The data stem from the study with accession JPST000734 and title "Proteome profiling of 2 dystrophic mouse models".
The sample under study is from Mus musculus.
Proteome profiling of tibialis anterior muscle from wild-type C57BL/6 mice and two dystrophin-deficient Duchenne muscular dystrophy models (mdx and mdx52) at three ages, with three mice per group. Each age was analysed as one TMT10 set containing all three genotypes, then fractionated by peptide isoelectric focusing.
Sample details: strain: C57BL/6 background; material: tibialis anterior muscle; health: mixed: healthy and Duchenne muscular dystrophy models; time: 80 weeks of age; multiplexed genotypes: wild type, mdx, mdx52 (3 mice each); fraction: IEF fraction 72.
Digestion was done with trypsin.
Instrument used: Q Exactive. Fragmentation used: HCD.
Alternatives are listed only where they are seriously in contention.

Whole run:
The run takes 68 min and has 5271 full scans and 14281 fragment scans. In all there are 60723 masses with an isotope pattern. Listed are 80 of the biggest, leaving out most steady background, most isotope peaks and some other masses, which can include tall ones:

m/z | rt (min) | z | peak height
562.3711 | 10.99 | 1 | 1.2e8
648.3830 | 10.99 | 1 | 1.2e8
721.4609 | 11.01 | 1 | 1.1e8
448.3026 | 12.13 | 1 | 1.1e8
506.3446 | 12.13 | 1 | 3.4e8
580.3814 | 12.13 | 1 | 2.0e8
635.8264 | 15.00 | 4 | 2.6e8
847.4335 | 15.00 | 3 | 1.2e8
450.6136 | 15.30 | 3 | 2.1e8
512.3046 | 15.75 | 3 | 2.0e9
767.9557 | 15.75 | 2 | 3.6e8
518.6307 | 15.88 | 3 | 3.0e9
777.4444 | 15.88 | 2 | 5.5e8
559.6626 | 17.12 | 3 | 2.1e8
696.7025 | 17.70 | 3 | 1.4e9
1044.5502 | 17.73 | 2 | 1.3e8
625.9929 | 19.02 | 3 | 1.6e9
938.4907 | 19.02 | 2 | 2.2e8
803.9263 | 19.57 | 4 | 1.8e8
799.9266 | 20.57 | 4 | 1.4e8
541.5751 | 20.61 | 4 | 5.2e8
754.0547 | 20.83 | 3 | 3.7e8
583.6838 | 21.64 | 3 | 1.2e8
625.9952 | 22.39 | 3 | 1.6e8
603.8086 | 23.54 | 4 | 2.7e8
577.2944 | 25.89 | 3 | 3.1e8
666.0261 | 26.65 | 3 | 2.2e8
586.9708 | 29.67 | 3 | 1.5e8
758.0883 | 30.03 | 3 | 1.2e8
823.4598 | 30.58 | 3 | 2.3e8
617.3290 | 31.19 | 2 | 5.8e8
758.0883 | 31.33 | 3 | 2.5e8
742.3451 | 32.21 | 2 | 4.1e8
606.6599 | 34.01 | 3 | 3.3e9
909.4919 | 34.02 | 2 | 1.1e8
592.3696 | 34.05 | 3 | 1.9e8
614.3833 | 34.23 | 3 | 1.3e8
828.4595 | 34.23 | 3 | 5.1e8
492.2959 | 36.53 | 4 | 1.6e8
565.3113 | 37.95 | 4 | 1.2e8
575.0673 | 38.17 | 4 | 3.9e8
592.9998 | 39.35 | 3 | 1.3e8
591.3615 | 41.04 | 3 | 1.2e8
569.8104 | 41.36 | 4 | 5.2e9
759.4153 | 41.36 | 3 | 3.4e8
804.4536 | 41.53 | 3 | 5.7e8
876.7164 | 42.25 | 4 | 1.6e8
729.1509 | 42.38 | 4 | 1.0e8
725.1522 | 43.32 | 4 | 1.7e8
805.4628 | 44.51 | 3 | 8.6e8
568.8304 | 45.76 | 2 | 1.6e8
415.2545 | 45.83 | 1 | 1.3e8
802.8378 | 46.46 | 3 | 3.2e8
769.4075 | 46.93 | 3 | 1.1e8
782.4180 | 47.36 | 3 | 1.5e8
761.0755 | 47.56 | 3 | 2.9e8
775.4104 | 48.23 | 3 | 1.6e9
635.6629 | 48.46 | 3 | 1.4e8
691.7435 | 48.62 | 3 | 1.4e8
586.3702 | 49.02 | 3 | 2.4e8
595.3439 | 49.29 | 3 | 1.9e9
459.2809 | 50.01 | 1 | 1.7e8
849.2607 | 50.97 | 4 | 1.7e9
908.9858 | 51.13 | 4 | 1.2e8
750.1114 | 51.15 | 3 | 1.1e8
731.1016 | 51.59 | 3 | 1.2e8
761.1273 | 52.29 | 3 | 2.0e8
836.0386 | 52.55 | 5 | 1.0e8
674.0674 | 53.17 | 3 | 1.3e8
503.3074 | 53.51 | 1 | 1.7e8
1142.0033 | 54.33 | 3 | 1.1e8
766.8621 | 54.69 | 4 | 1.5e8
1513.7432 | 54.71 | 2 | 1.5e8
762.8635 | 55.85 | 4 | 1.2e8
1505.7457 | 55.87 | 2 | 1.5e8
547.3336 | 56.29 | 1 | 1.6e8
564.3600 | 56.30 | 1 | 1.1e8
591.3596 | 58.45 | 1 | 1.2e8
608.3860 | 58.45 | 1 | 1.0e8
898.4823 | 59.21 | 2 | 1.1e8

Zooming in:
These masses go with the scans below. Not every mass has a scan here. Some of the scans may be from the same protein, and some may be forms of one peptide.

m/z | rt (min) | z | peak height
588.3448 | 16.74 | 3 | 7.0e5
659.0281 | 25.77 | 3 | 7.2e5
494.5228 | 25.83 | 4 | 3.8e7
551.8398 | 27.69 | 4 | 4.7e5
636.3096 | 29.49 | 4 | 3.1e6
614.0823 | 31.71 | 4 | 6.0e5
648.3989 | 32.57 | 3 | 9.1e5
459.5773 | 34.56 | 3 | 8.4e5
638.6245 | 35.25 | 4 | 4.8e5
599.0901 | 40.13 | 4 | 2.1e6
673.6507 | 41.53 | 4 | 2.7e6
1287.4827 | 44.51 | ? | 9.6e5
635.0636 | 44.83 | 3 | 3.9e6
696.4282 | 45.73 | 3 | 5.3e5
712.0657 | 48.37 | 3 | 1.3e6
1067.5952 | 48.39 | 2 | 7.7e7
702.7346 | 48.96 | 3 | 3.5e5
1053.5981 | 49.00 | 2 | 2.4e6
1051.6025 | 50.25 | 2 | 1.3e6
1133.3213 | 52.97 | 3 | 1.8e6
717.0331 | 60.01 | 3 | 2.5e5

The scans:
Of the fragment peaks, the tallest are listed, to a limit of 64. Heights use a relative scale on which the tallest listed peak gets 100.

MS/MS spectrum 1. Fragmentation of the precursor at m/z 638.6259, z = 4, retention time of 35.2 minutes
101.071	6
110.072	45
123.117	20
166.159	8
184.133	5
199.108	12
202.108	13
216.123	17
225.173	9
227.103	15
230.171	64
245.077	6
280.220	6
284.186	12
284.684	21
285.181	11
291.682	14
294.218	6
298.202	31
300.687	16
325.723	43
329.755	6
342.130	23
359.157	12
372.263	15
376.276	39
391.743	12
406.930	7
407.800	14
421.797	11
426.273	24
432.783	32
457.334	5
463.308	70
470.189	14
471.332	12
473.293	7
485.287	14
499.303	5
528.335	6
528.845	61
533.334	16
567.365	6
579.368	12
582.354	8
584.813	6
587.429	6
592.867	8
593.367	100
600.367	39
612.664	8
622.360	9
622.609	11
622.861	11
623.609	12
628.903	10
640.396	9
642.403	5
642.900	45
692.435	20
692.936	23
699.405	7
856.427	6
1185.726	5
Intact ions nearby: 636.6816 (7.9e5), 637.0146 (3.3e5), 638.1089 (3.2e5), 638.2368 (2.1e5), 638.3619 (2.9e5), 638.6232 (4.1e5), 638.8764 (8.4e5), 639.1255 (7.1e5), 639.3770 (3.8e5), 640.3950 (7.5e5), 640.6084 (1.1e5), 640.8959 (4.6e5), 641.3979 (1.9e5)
Annotated peaks:
101.071: immonium Q
110.072: immonium H
199.108: PE-CO internal
227.103: PE internal
230.171: intact tag
245.077: DE internal
291.682: y(3)-H2O^2
294.218: b(1)^2
300.687: y(3)^2
342.130: PED internal
372.263: b(3)^2
376.276: y(1)
421.797: b(4)^2
463.308: y(2)
470.189: PEDQ internal
471.332: b(5)^2
528.845: b(6)^2
582.354: y(3)-H2O
584.813: y(8)^2
587.429: b(1)
593.367: b(7)^2
600.367: y(3)
642.900: b(8)^2
692.435: b(9)^2
692.936: b(9)^2+i
1185.726: b(7)
Proposed peptide: [TMT6plex]-K[TMT6plex]VGVVDEVVPEDQVHSK[TMT6plex]
Confidence: confident

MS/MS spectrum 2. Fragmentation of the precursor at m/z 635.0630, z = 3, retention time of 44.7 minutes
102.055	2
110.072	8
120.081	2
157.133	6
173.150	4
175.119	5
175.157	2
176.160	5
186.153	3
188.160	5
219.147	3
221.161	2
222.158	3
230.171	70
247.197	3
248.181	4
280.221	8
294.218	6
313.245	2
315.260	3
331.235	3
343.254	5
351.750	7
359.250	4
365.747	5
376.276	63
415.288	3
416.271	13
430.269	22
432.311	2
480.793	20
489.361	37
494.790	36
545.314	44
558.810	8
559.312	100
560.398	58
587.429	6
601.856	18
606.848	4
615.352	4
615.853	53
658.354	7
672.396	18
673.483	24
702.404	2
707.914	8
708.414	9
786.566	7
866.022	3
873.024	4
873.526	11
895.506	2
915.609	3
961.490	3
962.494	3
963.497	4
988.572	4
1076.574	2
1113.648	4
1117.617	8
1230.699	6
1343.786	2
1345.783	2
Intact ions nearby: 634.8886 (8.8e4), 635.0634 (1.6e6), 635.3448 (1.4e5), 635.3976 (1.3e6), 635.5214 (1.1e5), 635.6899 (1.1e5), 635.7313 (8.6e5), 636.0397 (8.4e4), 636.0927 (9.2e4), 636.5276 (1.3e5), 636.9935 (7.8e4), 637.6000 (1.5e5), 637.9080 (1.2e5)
Annotated peaks:
102.055: immonium E
230.171: intact tag
294.218: b(1)^2
359.250: y(1)-NH3
365.747: b(2)^2
376.276: y(1)
430.269: b(3)^2
489.361: y(2)
494.790: b(4)^2
559.312: b(5)^2
560.398: y(3)
587.429: b(1)
606.848: b(6)-H2O^2
615.853: b(6)^2
672.396: b(7)^2
673.483: y(4)
707.914: b(8)^2
708.414: b(8)^2+i
786.566: y(5)
915.609: y(6)
988.572: b(4)
1117.617: b(5)
1230.699: b(6)
1343.786: b(7)
Proposed peptide: [TMT6plex]-K[TMT6plex]E[Methyl]EEELIALK[TMT6plex]
Confidence: likely
Other possibilities: [TMT6plex]-K[TMT6plex]EE[Methyl]EELIALK[TMT6plex] (unlikely)
The site of the modification is ambiguous.

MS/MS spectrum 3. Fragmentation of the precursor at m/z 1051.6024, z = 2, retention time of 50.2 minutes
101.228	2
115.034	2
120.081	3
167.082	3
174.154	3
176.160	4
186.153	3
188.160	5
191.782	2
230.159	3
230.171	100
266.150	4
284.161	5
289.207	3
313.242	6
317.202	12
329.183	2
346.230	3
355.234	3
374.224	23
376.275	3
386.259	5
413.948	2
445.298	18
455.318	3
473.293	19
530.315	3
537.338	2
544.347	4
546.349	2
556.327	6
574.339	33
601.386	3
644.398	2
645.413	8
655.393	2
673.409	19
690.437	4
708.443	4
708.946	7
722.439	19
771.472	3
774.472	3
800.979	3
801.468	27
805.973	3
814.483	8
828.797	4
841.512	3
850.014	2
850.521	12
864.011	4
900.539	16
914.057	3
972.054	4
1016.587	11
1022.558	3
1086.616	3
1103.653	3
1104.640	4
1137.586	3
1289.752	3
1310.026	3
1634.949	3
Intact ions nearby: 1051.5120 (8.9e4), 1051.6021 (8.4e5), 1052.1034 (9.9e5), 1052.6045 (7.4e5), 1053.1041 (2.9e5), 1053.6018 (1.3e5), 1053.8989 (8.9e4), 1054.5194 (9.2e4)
Annotated peaks:
230.171: intact tag
266.150: PSV-H2O internal
284.161: PSV internal
289.207: a(1)
317.202: b(1)
329.183: TVQ internal
346.230: a(2)
374.224: b(2)
445.298: a(3)
455.318: K[TMT6plex]P internal
473.293: b(3)
544.347: WK[TMT6plex] internal
546.349: a(4)
556.327: b(4)-H2O
574.339: b(4)
645.413: a(5)
655.393: b(5)-H2O
673.409: b(5)
722.439: b(9)^2
771.472: QVWK[TMT6plex] internal
801.468: b(6)
805.973: b(11)-NH3^2
814.483: b(11)^2
864.011: b(12)^2
900.539: b(7)
1016.587: y(7)
1086.616: b(8)
Proposed peptide: [TMT6plex]-SGVTVQVWK[TMT6plex]PSVVEE
Confidence: confident

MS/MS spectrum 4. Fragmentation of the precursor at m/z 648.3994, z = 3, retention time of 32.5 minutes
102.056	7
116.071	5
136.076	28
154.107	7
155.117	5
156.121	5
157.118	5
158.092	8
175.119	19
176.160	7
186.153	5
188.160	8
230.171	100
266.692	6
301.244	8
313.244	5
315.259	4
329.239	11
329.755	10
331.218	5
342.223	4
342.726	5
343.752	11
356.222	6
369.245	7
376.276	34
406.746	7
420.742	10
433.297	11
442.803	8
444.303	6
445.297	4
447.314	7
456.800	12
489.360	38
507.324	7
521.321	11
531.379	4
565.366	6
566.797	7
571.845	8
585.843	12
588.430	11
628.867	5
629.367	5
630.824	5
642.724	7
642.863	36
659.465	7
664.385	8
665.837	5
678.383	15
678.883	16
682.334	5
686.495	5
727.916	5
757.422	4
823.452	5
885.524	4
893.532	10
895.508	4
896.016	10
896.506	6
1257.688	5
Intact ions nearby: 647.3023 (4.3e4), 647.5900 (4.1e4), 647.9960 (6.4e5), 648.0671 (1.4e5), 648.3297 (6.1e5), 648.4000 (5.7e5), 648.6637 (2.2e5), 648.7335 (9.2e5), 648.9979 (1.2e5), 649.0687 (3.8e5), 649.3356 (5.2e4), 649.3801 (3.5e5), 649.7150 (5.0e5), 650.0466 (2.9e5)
Annotated peaks:
102.056: immonium E
230.171: intact tag
301.244: a(1)
329.239: b(1)
343.752: b(2)^2
376.276: y(1)
456.800: b(4)^2
489.360: y(2)
521.321: b(5)^2
585.843: b(6)^2
588.430: y(3)
642.724: precursor-NH3^3
642.863: b(7)^2
659.465: y(4)
678.383: b(8)^2
678.883: b(8)^2+i
686.495: b(2)
727.916: b(9)^2
885.524: y(6)-NH3
1257.688: y(9)
Proposed peptide: [TMT6plex]-VK[TMT6plex]PEEENAVLK[TMT6plex]
Confidence: confident

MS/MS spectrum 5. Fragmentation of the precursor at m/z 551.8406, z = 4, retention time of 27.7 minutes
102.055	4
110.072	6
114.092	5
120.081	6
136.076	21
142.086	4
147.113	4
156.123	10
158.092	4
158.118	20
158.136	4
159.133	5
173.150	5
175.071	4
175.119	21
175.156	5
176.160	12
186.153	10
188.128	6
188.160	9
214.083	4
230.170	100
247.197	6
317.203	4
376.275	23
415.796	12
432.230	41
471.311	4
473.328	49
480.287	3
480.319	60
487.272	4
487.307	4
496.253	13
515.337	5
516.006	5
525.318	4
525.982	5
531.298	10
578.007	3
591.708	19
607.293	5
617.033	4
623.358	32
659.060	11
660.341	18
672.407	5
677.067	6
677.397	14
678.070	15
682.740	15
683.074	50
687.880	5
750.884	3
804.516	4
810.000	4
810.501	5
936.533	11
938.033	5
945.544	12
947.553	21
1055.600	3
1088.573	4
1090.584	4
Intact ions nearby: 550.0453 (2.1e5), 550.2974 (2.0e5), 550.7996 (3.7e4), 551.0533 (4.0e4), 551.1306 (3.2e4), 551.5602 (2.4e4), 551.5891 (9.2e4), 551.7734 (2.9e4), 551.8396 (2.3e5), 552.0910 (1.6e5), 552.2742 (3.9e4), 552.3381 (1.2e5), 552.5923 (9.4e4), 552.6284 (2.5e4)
Annotated peaks:
102.055: immonium E
230.170: intact tag
317.203: b(1)
376.275: y(1)
415.796: y(3)^2
432.230: b(2)
471.311: y(4)-H2O^2
473.328: y(2)
480.319: y(4)^2
531.298: b(3)
578.007: b(9)^3
591.708: y(9)^3
623.358: b(7)^2
660.341: b(4)
687.880: b(8)^2
Proposed peptide: [TMT6plex]-SDVELK[TMT6plex]DEK[TMT6plex]PK[TMT6plex]
Confidence: confident

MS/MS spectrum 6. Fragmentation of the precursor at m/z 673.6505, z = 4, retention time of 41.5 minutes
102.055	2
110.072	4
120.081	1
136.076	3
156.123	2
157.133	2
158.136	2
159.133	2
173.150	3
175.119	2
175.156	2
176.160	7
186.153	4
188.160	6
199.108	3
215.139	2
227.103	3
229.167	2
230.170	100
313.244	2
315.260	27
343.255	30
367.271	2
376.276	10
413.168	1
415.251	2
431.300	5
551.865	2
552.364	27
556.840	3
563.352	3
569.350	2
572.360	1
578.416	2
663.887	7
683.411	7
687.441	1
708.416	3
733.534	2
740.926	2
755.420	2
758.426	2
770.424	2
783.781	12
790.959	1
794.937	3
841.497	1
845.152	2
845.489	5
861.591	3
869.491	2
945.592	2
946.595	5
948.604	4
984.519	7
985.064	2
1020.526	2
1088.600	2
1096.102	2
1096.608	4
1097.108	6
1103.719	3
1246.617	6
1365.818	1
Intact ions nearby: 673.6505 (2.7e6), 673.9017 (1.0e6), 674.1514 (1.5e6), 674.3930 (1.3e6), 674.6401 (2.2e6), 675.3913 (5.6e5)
Annotated peaks: no ion series assigned
Proposed peptide: none found

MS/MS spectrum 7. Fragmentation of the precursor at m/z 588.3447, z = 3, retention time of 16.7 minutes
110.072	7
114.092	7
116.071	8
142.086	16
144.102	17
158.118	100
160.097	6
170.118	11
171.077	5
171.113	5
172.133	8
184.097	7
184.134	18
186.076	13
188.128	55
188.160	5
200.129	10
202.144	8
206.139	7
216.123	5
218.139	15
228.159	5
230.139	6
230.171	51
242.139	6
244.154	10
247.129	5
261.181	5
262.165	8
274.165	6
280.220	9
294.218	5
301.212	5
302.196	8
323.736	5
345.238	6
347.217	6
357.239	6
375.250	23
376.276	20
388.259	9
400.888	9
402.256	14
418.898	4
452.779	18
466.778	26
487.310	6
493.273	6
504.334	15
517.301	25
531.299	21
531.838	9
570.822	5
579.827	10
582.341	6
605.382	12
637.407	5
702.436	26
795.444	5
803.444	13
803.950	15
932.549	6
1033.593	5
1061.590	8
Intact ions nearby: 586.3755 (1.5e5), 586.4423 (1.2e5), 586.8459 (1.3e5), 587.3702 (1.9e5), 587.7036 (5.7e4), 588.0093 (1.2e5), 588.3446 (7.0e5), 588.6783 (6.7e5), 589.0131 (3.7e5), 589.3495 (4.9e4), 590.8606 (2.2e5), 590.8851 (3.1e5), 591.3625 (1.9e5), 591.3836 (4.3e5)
Annotated peaks:
230.171: intact tag
294.218: b(1)^2
376.276: y(1)
402.256: b(3)^2
466.778: b(4)^2
487.310: y(2)-NH3
504.334: y(2)
531.299: b(5)^2
570.822: b(6)-H2O^2
579.827: b(6)^2
582.341: precursor-H2O^3
605.382: y(3)
702.436: y(4)
932.549: b(4)
1033.593: a(5)
1061.590: b(5)
Proposed peptide: [TMT6plex]-K[TMT6plex]SEEEPTQK[TMT6plex]
Confidence: confident

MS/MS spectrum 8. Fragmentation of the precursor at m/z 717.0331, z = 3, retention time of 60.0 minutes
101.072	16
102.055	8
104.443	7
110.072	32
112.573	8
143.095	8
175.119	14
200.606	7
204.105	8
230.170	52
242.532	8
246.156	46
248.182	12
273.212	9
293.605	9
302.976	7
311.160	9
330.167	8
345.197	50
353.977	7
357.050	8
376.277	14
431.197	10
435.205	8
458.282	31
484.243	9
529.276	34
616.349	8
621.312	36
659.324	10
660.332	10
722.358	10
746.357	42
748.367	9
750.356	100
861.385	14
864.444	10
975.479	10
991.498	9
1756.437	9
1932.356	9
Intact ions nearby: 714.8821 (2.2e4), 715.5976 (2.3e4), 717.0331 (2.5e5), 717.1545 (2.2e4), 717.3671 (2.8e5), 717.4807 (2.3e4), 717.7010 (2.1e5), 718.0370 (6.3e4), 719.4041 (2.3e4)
Annotated peaks:
101.072: immonium Q
102.055: immonium E
110.072: immonium H
175.119: y(1)
230.170: intact tag
246.156: y(2)
330.167: y(5)^2
345.197: b(1)
431.197: y(7)^2
458.282: b(2)
621.312: b(3)
659.324: y(5)
722.358: a(4)
746.357: y(6)
750.356: b(4)
861.385: y(7)
991.498: b(6)
Proposed peptide: [TMT6plex]-DLM[Dioxidation]ELQALIDSHFEAR
Confidence: probable

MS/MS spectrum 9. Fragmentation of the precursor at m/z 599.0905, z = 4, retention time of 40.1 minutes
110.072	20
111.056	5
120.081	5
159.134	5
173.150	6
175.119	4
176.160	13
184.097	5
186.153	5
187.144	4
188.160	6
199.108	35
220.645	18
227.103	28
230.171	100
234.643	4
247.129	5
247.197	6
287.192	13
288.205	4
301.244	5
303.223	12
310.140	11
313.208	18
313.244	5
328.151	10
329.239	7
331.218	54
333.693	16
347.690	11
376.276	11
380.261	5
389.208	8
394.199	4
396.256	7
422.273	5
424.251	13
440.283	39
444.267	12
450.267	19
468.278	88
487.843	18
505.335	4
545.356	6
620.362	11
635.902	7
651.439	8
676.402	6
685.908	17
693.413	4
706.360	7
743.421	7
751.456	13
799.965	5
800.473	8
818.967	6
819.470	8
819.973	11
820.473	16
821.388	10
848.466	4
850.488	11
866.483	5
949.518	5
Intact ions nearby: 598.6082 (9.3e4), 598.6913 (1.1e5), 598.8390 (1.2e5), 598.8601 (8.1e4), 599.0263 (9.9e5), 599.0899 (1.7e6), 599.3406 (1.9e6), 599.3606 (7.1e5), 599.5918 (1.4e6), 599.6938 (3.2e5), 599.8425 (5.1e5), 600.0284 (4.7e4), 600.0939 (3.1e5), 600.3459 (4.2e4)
Annotated peaks:
110.072: immonium H
120.081: immonium F
230.171: intact tag
234.643: b(2)^2
303.223: a(1)
310.140: PET-H2O internal
328.151: PET internal
331.218: b(1)
347.690: b(4)^2
376.276: y(1)
389.208: b(5)-H2O^2
440.283: a(2)
450.267: b(2)-H2O
468.278: b(2)
505.335: y(2)-H2O
620.362: DK[TMT6plex]F internal
685.908: y(6)^2
743.421: y(7)^2
751.456: y(3)
799.965: y(8)^2
800.473: y(8)^2+i
848.466: y(4)-H2O
850.488: y(9)^2
866.483: y(4)
Proposed peptide: [TMT6plex]-THPETLDK[TMT6plex]FDK[Succinyl]FK[TMT6plex]
Confidence: probable

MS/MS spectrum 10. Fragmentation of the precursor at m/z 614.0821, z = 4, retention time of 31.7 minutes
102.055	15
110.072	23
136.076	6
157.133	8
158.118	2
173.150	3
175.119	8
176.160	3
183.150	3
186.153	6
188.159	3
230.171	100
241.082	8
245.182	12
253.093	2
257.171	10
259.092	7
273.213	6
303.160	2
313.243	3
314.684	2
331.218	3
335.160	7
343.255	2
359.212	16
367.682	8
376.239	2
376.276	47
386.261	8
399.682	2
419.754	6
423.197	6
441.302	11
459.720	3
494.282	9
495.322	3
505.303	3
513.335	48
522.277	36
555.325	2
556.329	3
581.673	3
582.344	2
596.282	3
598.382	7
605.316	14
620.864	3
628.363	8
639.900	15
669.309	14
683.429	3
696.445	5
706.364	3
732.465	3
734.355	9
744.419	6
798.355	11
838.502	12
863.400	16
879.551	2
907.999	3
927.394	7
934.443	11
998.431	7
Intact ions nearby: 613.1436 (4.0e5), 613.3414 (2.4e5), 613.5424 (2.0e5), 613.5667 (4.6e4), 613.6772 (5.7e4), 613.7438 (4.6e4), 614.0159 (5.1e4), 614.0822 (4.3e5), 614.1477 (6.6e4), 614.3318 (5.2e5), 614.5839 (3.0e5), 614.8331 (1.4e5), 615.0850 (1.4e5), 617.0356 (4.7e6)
Annotated peaks:
102.055: immonium E
110.072: immonium H
136.076: immonium Y
230.171: intact tag
241.082: EE-H2O internal
253.093: DH internal
257.171: y(2)^2
259.092: EE internal
314.684: y(3)^2
331.218: a(1)
359.212: b(1)
376.276: y(1)
419.754: y(5)^2
494.282: a(2)
495.322: y(2)-H2O
505.303: M[Oxidation]K[TMT6plex] internal
513.335: y(2)
522.277: b(2)
598.382: y(6)^2
605.316: b(3)-CH4SO
628.363: y(3)
669.309: b(3)
683.429: K[TMT6plex]PLD internal
734.355: b(4)-CH4SO
798.355: b(4)
838.502: y(5)
863.400: b(5)-CH4SO
927.394: b(5)
998.431: b(6)
Proposed peptide: [TMT6plex]-EYM[Oxidation]EEAIM[Oxidation]K[TMT6plex]PLDHK[TMT6plex]
Confidence: confident

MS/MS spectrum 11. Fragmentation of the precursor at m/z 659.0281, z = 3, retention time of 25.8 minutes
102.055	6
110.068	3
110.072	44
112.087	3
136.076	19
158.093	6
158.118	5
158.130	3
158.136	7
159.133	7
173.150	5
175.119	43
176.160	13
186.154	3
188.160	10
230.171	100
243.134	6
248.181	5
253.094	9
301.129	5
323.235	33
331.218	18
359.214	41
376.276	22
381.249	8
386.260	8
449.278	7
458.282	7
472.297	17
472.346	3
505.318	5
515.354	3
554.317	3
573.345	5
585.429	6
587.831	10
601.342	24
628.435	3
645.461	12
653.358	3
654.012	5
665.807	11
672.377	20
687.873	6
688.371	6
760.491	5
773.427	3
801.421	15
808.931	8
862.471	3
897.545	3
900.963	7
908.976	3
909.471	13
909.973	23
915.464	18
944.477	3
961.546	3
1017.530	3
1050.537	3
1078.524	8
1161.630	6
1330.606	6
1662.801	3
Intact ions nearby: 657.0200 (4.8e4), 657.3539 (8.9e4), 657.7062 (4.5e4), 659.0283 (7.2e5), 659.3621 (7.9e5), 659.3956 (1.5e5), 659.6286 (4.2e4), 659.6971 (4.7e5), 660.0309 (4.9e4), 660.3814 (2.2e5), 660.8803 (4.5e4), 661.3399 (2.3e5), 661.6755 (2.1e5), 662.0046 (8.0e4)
Annotated peaks:
102.055: immonium E
110.072: immonium H
112.087: immonium R-NH3
136.076: immonium Y
158.093: y(1)-NH3
175.119: y(1)
230.171: intact tag
243.134: LE internal
253.094: HD internal
301.129: YH internal
323.235: y(3)^2
331.218: a(1)
359.214: b(1)
449.278: y(5)^2
472.297: b(2)
515.354: y(2)-NH3
573.345: a(3)
587.831: y(7)^2
601.342: b(3)
628.435: y(3)-NH3
645.461: y(3)
653.358: precursor-NH3^3
665.807: b(9)^2
672.377: b(4)
687.873: y(9)^2
688.371: y(9)^2+i
760.491: y(4)
773.427: a(5)
801.421: b(5)
808.931: y(11)^2
897.545: y(5)
915.464: b(6)
1050.537: a(7)
1078.524: b(7)
1330.606: b(9)
Proposed peptide: [TMT6plex]-ELEAENYHDIK[TMT6plex]R
Confidence: confident

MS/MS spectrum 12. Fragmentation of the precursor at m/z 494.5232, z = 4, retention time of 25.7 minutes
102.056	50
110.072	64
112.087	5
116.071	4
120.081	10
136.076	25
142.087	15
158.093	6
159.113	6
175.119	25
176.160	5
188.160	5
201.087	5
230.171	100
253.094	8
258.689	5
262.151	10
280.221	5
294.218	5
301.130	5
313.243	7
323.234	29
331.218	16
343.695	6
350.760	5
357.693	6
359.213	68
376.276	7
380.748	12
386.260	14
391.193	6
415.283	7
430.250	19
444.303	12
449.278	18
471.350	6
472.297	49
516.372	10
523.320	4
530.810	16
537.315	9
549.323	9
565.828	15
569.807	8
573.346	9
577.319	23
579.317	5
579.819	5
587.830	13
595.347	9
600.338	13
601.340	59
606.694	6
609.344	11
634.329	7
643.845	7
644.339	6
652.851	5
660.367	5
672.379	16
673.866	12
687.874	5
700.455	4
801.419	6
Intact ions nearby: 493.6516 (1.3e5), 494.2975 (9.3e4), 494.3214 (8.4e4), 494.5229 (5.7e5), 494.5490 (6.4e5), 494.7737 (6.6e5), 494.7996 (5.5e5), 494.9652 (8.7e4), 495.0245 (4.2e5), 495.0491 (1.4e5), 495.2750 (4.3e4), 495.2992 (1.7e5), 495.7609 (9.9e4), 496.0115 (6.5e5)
The same neutral mass as scan 11, at another charge and at about the same time. The peaks in common include scan 11's b(3), b(4), b(5), y(1), y(3)^2, y(5)^2, y(7)^2 and y(9)^2.
Annotated peaks:
102.056: immonium E
110.072: immonium H
112.087: immonium R-NH3
136.076: immonium Y
158.093: y(1)-NH3
175.119: y(1)
201.087: EA internal
230.171: intact tag
253.094: HD internal
301.130: YH internal
323.234: y(3)^2
331.218: a(1)
359.213: b(1)
380.748: y(4)^2
444.303: a(2)
449.278: y(5)^2
471.350: IK[TMT6plex] internal
472.297: b(2)
530.810: y(6)^2
573.346: a(3)
579.317: y(7)-NH3^2
579.819: y(7)-NH3^2+i
587.830: y(7)^2
601.340: b(3)
643.845: y(8)-NH3^2
672.379: b(4)
687.874: y(9)^2
801.419: b(5)
Proposed peptide: [TMT6plex]-ELEAENYHDIK[TMT6plex]R
Confidence: confident

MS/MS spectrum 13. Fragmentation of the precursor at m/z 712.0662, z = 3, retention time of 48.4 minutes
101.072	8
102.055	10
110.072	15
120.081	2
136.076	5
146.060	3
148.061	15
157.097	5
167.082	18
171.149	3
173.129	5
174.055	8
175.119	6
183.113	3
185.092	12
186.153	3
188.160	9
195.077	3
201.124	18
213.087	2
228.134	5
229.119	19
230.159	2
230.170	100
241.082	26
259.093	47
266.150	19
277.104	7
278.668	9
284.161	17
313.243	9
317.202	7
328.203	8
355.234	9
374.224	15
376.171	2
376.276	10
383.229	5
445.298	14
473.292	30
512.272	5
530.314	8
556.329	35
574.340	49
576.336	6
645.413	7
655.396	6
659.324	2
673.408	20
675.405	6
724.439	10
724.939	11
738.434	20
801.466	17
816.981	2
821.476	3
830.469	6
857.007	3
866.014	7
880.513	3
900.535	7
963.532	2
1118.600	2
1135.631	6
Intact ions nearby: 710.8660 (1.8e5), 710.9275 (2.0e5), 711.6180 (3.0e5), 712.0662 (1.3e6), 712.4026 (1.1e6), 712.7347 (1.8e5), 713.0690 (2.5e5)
Against scan 3, this peptide measures about 31.99 Da heavier. The peaks in common include that scan's b(1), b(2), b(3), b(4), b(5), b(6) and b(7). Shifted by that mass, divided by the ion's charge: that scan's b(8) to 1118.600, b(9)^2 to 738.434, b(11)^2 to 830.469.
Annotated peaks:
101.072: immonium Q
102.055: immonium E
148.061: y(1)
157.097: GV internal
167.082: PS-H2O internal
173.129: VT-CO internal
183.113: VT-H2O internal
185.092: PS internal
201.124: VT internal
228.134: VQ internal
229.119: VE internal
230.170: intact tag
259.093: y(2)-H2O
266.150: PSV-H2O internal
277.104: y(2)
284.161: PSV internal
317.202: b(1)
374.224: b(2)
376.171: y(3)
383.229: PSVV internal
445.298: a(3)
473.292: b(3)
512.272: PSVVE internal
556.329: b(4)-H2O
574.340: b(4)
576.336: W[Dioxidation]K[TMT6plex] internal
645.413: a(5)
655.396: b(5)-H2O
659.324: y(6)
673.408: b(5)
675.405: VW[Dioxidation]K[TMT6plex] internal
738.434: b(9)^2
801.466: b(6)
821.476: b(11)-H2O^2
830.469: b(11)^2
900.535: b(7)
1118.600: b(8)
Proposed peptide: [TMT6plex]-SGVTVQVW[Dioxidation]K[TMT6plex]PSVVEE
Confidence: probable

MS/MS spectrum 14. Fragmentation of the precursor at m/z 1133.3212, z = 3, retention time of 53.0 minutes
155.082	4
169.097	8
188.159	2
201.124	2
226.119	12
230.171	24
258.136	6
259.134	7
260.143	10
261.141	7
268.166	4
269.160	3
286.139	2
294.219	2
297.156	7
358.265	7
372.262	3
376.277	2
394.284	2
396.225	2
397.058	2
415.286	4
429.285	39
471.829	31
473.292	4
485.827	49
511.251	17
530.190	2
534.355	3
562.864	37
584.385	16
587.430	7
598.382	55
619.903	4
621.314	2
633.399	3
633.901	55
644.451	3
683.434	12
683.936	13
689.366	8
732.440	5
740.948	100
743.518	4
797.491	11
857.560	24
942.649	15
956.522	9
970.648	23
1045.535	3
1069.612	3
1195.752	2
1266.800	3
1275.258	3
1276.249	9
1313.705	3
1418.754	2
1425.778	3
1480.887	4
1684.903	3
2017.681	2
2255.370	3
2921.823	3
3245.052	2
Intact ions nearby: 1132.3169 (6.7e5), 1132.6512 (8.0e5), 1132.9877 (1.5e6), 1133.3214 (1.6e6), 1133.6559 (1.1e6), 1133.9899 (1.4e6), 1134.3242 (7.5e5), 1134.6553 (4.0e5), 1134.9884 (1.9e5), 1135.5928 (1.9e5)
Annotated peaks: no ion series assigned
Proposed peptide: unknown

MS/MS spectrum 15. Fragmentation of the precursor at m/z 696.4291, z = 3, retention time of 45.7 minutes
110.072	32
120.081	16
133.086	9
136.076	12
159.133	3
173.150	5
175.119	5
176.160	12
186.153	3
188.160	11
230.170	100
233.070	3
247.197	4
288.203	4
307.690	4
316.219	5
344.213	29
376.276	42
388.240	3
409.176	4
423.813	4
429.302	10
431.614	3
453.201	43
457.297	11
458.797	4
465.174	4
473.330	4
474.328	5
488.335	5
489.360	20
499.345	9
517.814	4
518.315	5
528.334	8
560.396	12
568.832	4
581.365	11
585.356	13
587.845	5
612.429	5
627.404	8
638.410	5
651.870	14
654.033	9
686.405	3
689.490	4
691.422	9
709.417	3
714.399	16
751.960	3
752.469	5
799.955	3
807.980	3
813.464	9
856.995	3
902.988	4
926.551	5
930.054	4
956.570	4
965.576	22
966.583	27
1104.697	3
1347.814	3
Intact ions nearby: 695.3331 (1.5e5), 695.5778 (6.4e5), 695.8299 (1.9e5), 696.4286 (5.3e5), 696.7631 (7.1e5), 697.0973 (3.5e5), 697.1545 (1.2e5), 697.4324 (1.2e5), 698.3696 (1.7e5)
Annotated peaks:
230.170: intact tag
316.219: a(1)
344.213: b(1)
376.276: y(1)
423.813: y(3)^2
429.302: a(2)
457.297: b(2)
488.335: y(4)^2
489.360: y(2)
581.365: y(6)^2
585.356: b(3)
686.405: a(4)
714.399: b(4)
751.960: y(9)^2
799.955: b(10)^2
813.464: b(5)
926.551: b(6)
1104.697: y(5)
Proposed peptide: [TMT6plex]-NLQEVLGEEK[TMT6plex]LK[TMT6plex]
Confidence: confident

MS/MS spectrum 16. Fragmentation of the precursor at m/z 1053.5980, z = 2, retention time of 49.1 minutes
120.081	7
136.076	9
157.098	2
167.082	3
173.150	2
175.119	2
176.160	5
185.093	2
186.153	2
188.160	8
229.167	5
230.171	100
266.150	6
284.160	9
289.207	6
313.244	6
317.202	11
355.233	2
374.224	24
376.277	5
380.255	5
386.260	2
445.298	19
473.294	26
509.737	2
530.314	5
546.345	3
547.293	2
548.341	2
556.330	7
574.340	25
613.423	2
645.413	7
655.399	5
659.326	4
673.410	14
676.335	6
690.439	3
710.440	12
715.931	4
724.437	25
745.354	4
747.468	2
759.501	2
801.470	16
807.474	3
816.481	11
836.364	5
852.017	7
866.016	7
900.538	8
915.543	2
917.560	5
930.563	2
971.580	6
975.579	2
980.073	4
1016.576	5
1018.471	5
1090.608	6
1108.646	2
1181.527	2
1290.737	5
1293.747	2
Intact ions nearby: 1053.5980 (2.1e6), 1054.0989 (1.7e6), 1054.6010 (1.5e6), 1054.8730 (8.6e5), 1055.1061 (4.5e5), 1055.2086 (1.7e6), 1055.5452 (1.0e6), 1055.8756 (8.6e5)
Relative to scan 3, the neutral mass is about 3.99 Da heavier. Shared peaks include scan 3's b(1), b(2), b(3), b(4), b(5), b(6), b(7) and y(7). Shifted by that mass, divided by the ion's charge: that scan's b(8) to 1090.608, b(9)^2 to 724.437, b(11)^2 to 816.481, b(12)^2 to 866.016.
Annotated peaks:
157.098: GV internal
167.082: PS-H2O internal
185.093: PS internal
230.171: intact tag
266.150: PSV-H2O internal
284.160: PSV internal
289.207: a(1)
317.202: b(1)
374.224: b(2)
445.298: a(3)
473.294: b(3)
546.345: a(4)
548.341: W[Trp->Kynurenin]K[TMT6plex] internal
556.330: b(4)-H2O
574.340: b(4)
645.413: a(5)
655.399: b(5)-H2O
659.326: y(6)
673.410: b(5)
715.931: b(9)-NH3^2
724.437: b(9)^2
801.470: b(6)
807.474: b(11)-H2O^2
816.481: b(11)^2
866.016: b(12)^2
900.538: b(7)
915.543: b(13)^2
980.073: b(14)^2
1016.576: y(7)
1090.608: b(8)
Proposed peptide: [TMT6plex]-SGVTVQVW[Trp->Kynurenin]K[TMT6plex]PSVVEE
Confidence: probable

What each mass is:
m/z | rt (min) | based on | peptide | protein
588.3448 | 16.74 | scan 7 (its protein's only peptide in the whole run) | [TMT6plex]-K[TMT6plex]SEEEPTQK[TMT6plex] | Trpm4 (rests on one peptide)
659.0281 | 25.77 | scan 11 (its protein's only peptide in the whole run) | [TMT6plex]-ELEAENYHDIK[TMT6plex]R | Sptbn1 (rests on one peptide)
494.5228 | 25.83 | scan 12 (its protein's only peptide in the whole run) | [TMT6plex]-ELEAENYHDIK[TMT6plex]R | Sptbn1 (rests on one peptide)
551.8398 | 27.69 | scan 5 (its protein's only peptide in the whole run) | [TMT6plex]-SDVELK[TMT6plex]DEK[TMT6plex]PK[TMT6plex] | Upf3b (rests on one peptide)
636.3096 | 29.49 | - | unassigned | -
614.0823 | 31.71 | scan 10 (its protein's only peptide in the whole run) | [TMT6plex]-EYM[Oxidation]EEAIM[Oxidation]K[TMT6plex]PLDHK[TMT6plex] | Pts (rests on one peptide)
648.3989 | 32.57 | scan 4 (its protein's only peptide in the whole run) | [TMT6plex]-VK[TMT6plex]PEEENAVLK[TMT6plex] | Anapc1 (rests on one peptide)
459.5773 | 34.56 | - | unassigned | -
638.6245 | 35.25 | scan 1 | [TMT6plex]-K[TMT6plex]VGVVDEVVPEDQVHSK[TMT6plex] | Eci1
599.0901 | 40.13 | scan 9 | [TMT6plex]-THPETLDK[TMT6plex]FDK[Succinyl]FK[TMT6plex] | Mb
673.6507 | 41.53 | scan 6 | unassigned | -
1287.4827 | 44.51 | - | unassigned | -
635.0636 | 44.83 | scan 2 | [TMT6plex]-K[TMT6plex]E[Methyl]EEELIALK[TMT6plex] (site uncertain) | Tnnt3 (or a close relative)
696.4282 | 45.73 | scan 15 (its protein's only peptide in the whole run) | [TMT6plex]-NLQEVLGEEK[TMT6plex]LK[TMT6plex] | Yars1 (rests on one peptide)
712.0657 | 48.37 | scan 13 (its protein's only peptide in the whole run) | [TMT6plex]-SGVTVQVW[Dioxidation]K[TMT6plex]PSVVEE | Synpo2 (rests on one peptide)
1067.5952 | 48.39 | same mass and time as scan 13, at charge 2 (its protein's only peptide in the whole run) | [TMT6plex]-SGVTVQVW[Dioxidation]K[TMT6plex]PSVVEE | Synpo2 (rests on one peptide)
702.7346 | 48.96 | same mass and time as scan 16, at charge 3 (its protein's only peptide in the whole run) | [TMT6plex]-SGVTVQVW[Trp->Kynurenin]K[TMT6plex]PSVVEE | Synpo2 (rests on one peptide)
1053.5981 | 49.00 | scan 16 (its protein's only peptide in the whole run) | [TMT6plex]-SGVTVQVW[Trp->Kynurenin]K[TMT6plex]PSVVEE | Synpo2 (rests on one peptide)
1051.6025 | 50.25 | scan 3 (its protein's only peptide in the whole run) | [TMT6plex]-SGVTVQVWK[TMT6plex]PSVVEE | Synpo2 (rests on one peptide)
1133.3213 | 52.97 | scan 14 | unassigned | -
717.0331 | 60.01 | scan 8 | [TMT6plex]-DLM[Dioxidation]ELQALIDSHFEAR | Tnnt3

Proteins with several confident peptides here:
- Scans 2 and 8: 2 peptides of Troponin T, fast skeletal muscle (Tnnt3, Q9QZ47). These scans cover residues 81-96 and 98-107 of its 272 residues. 1 of the peptides could also come from a close relative.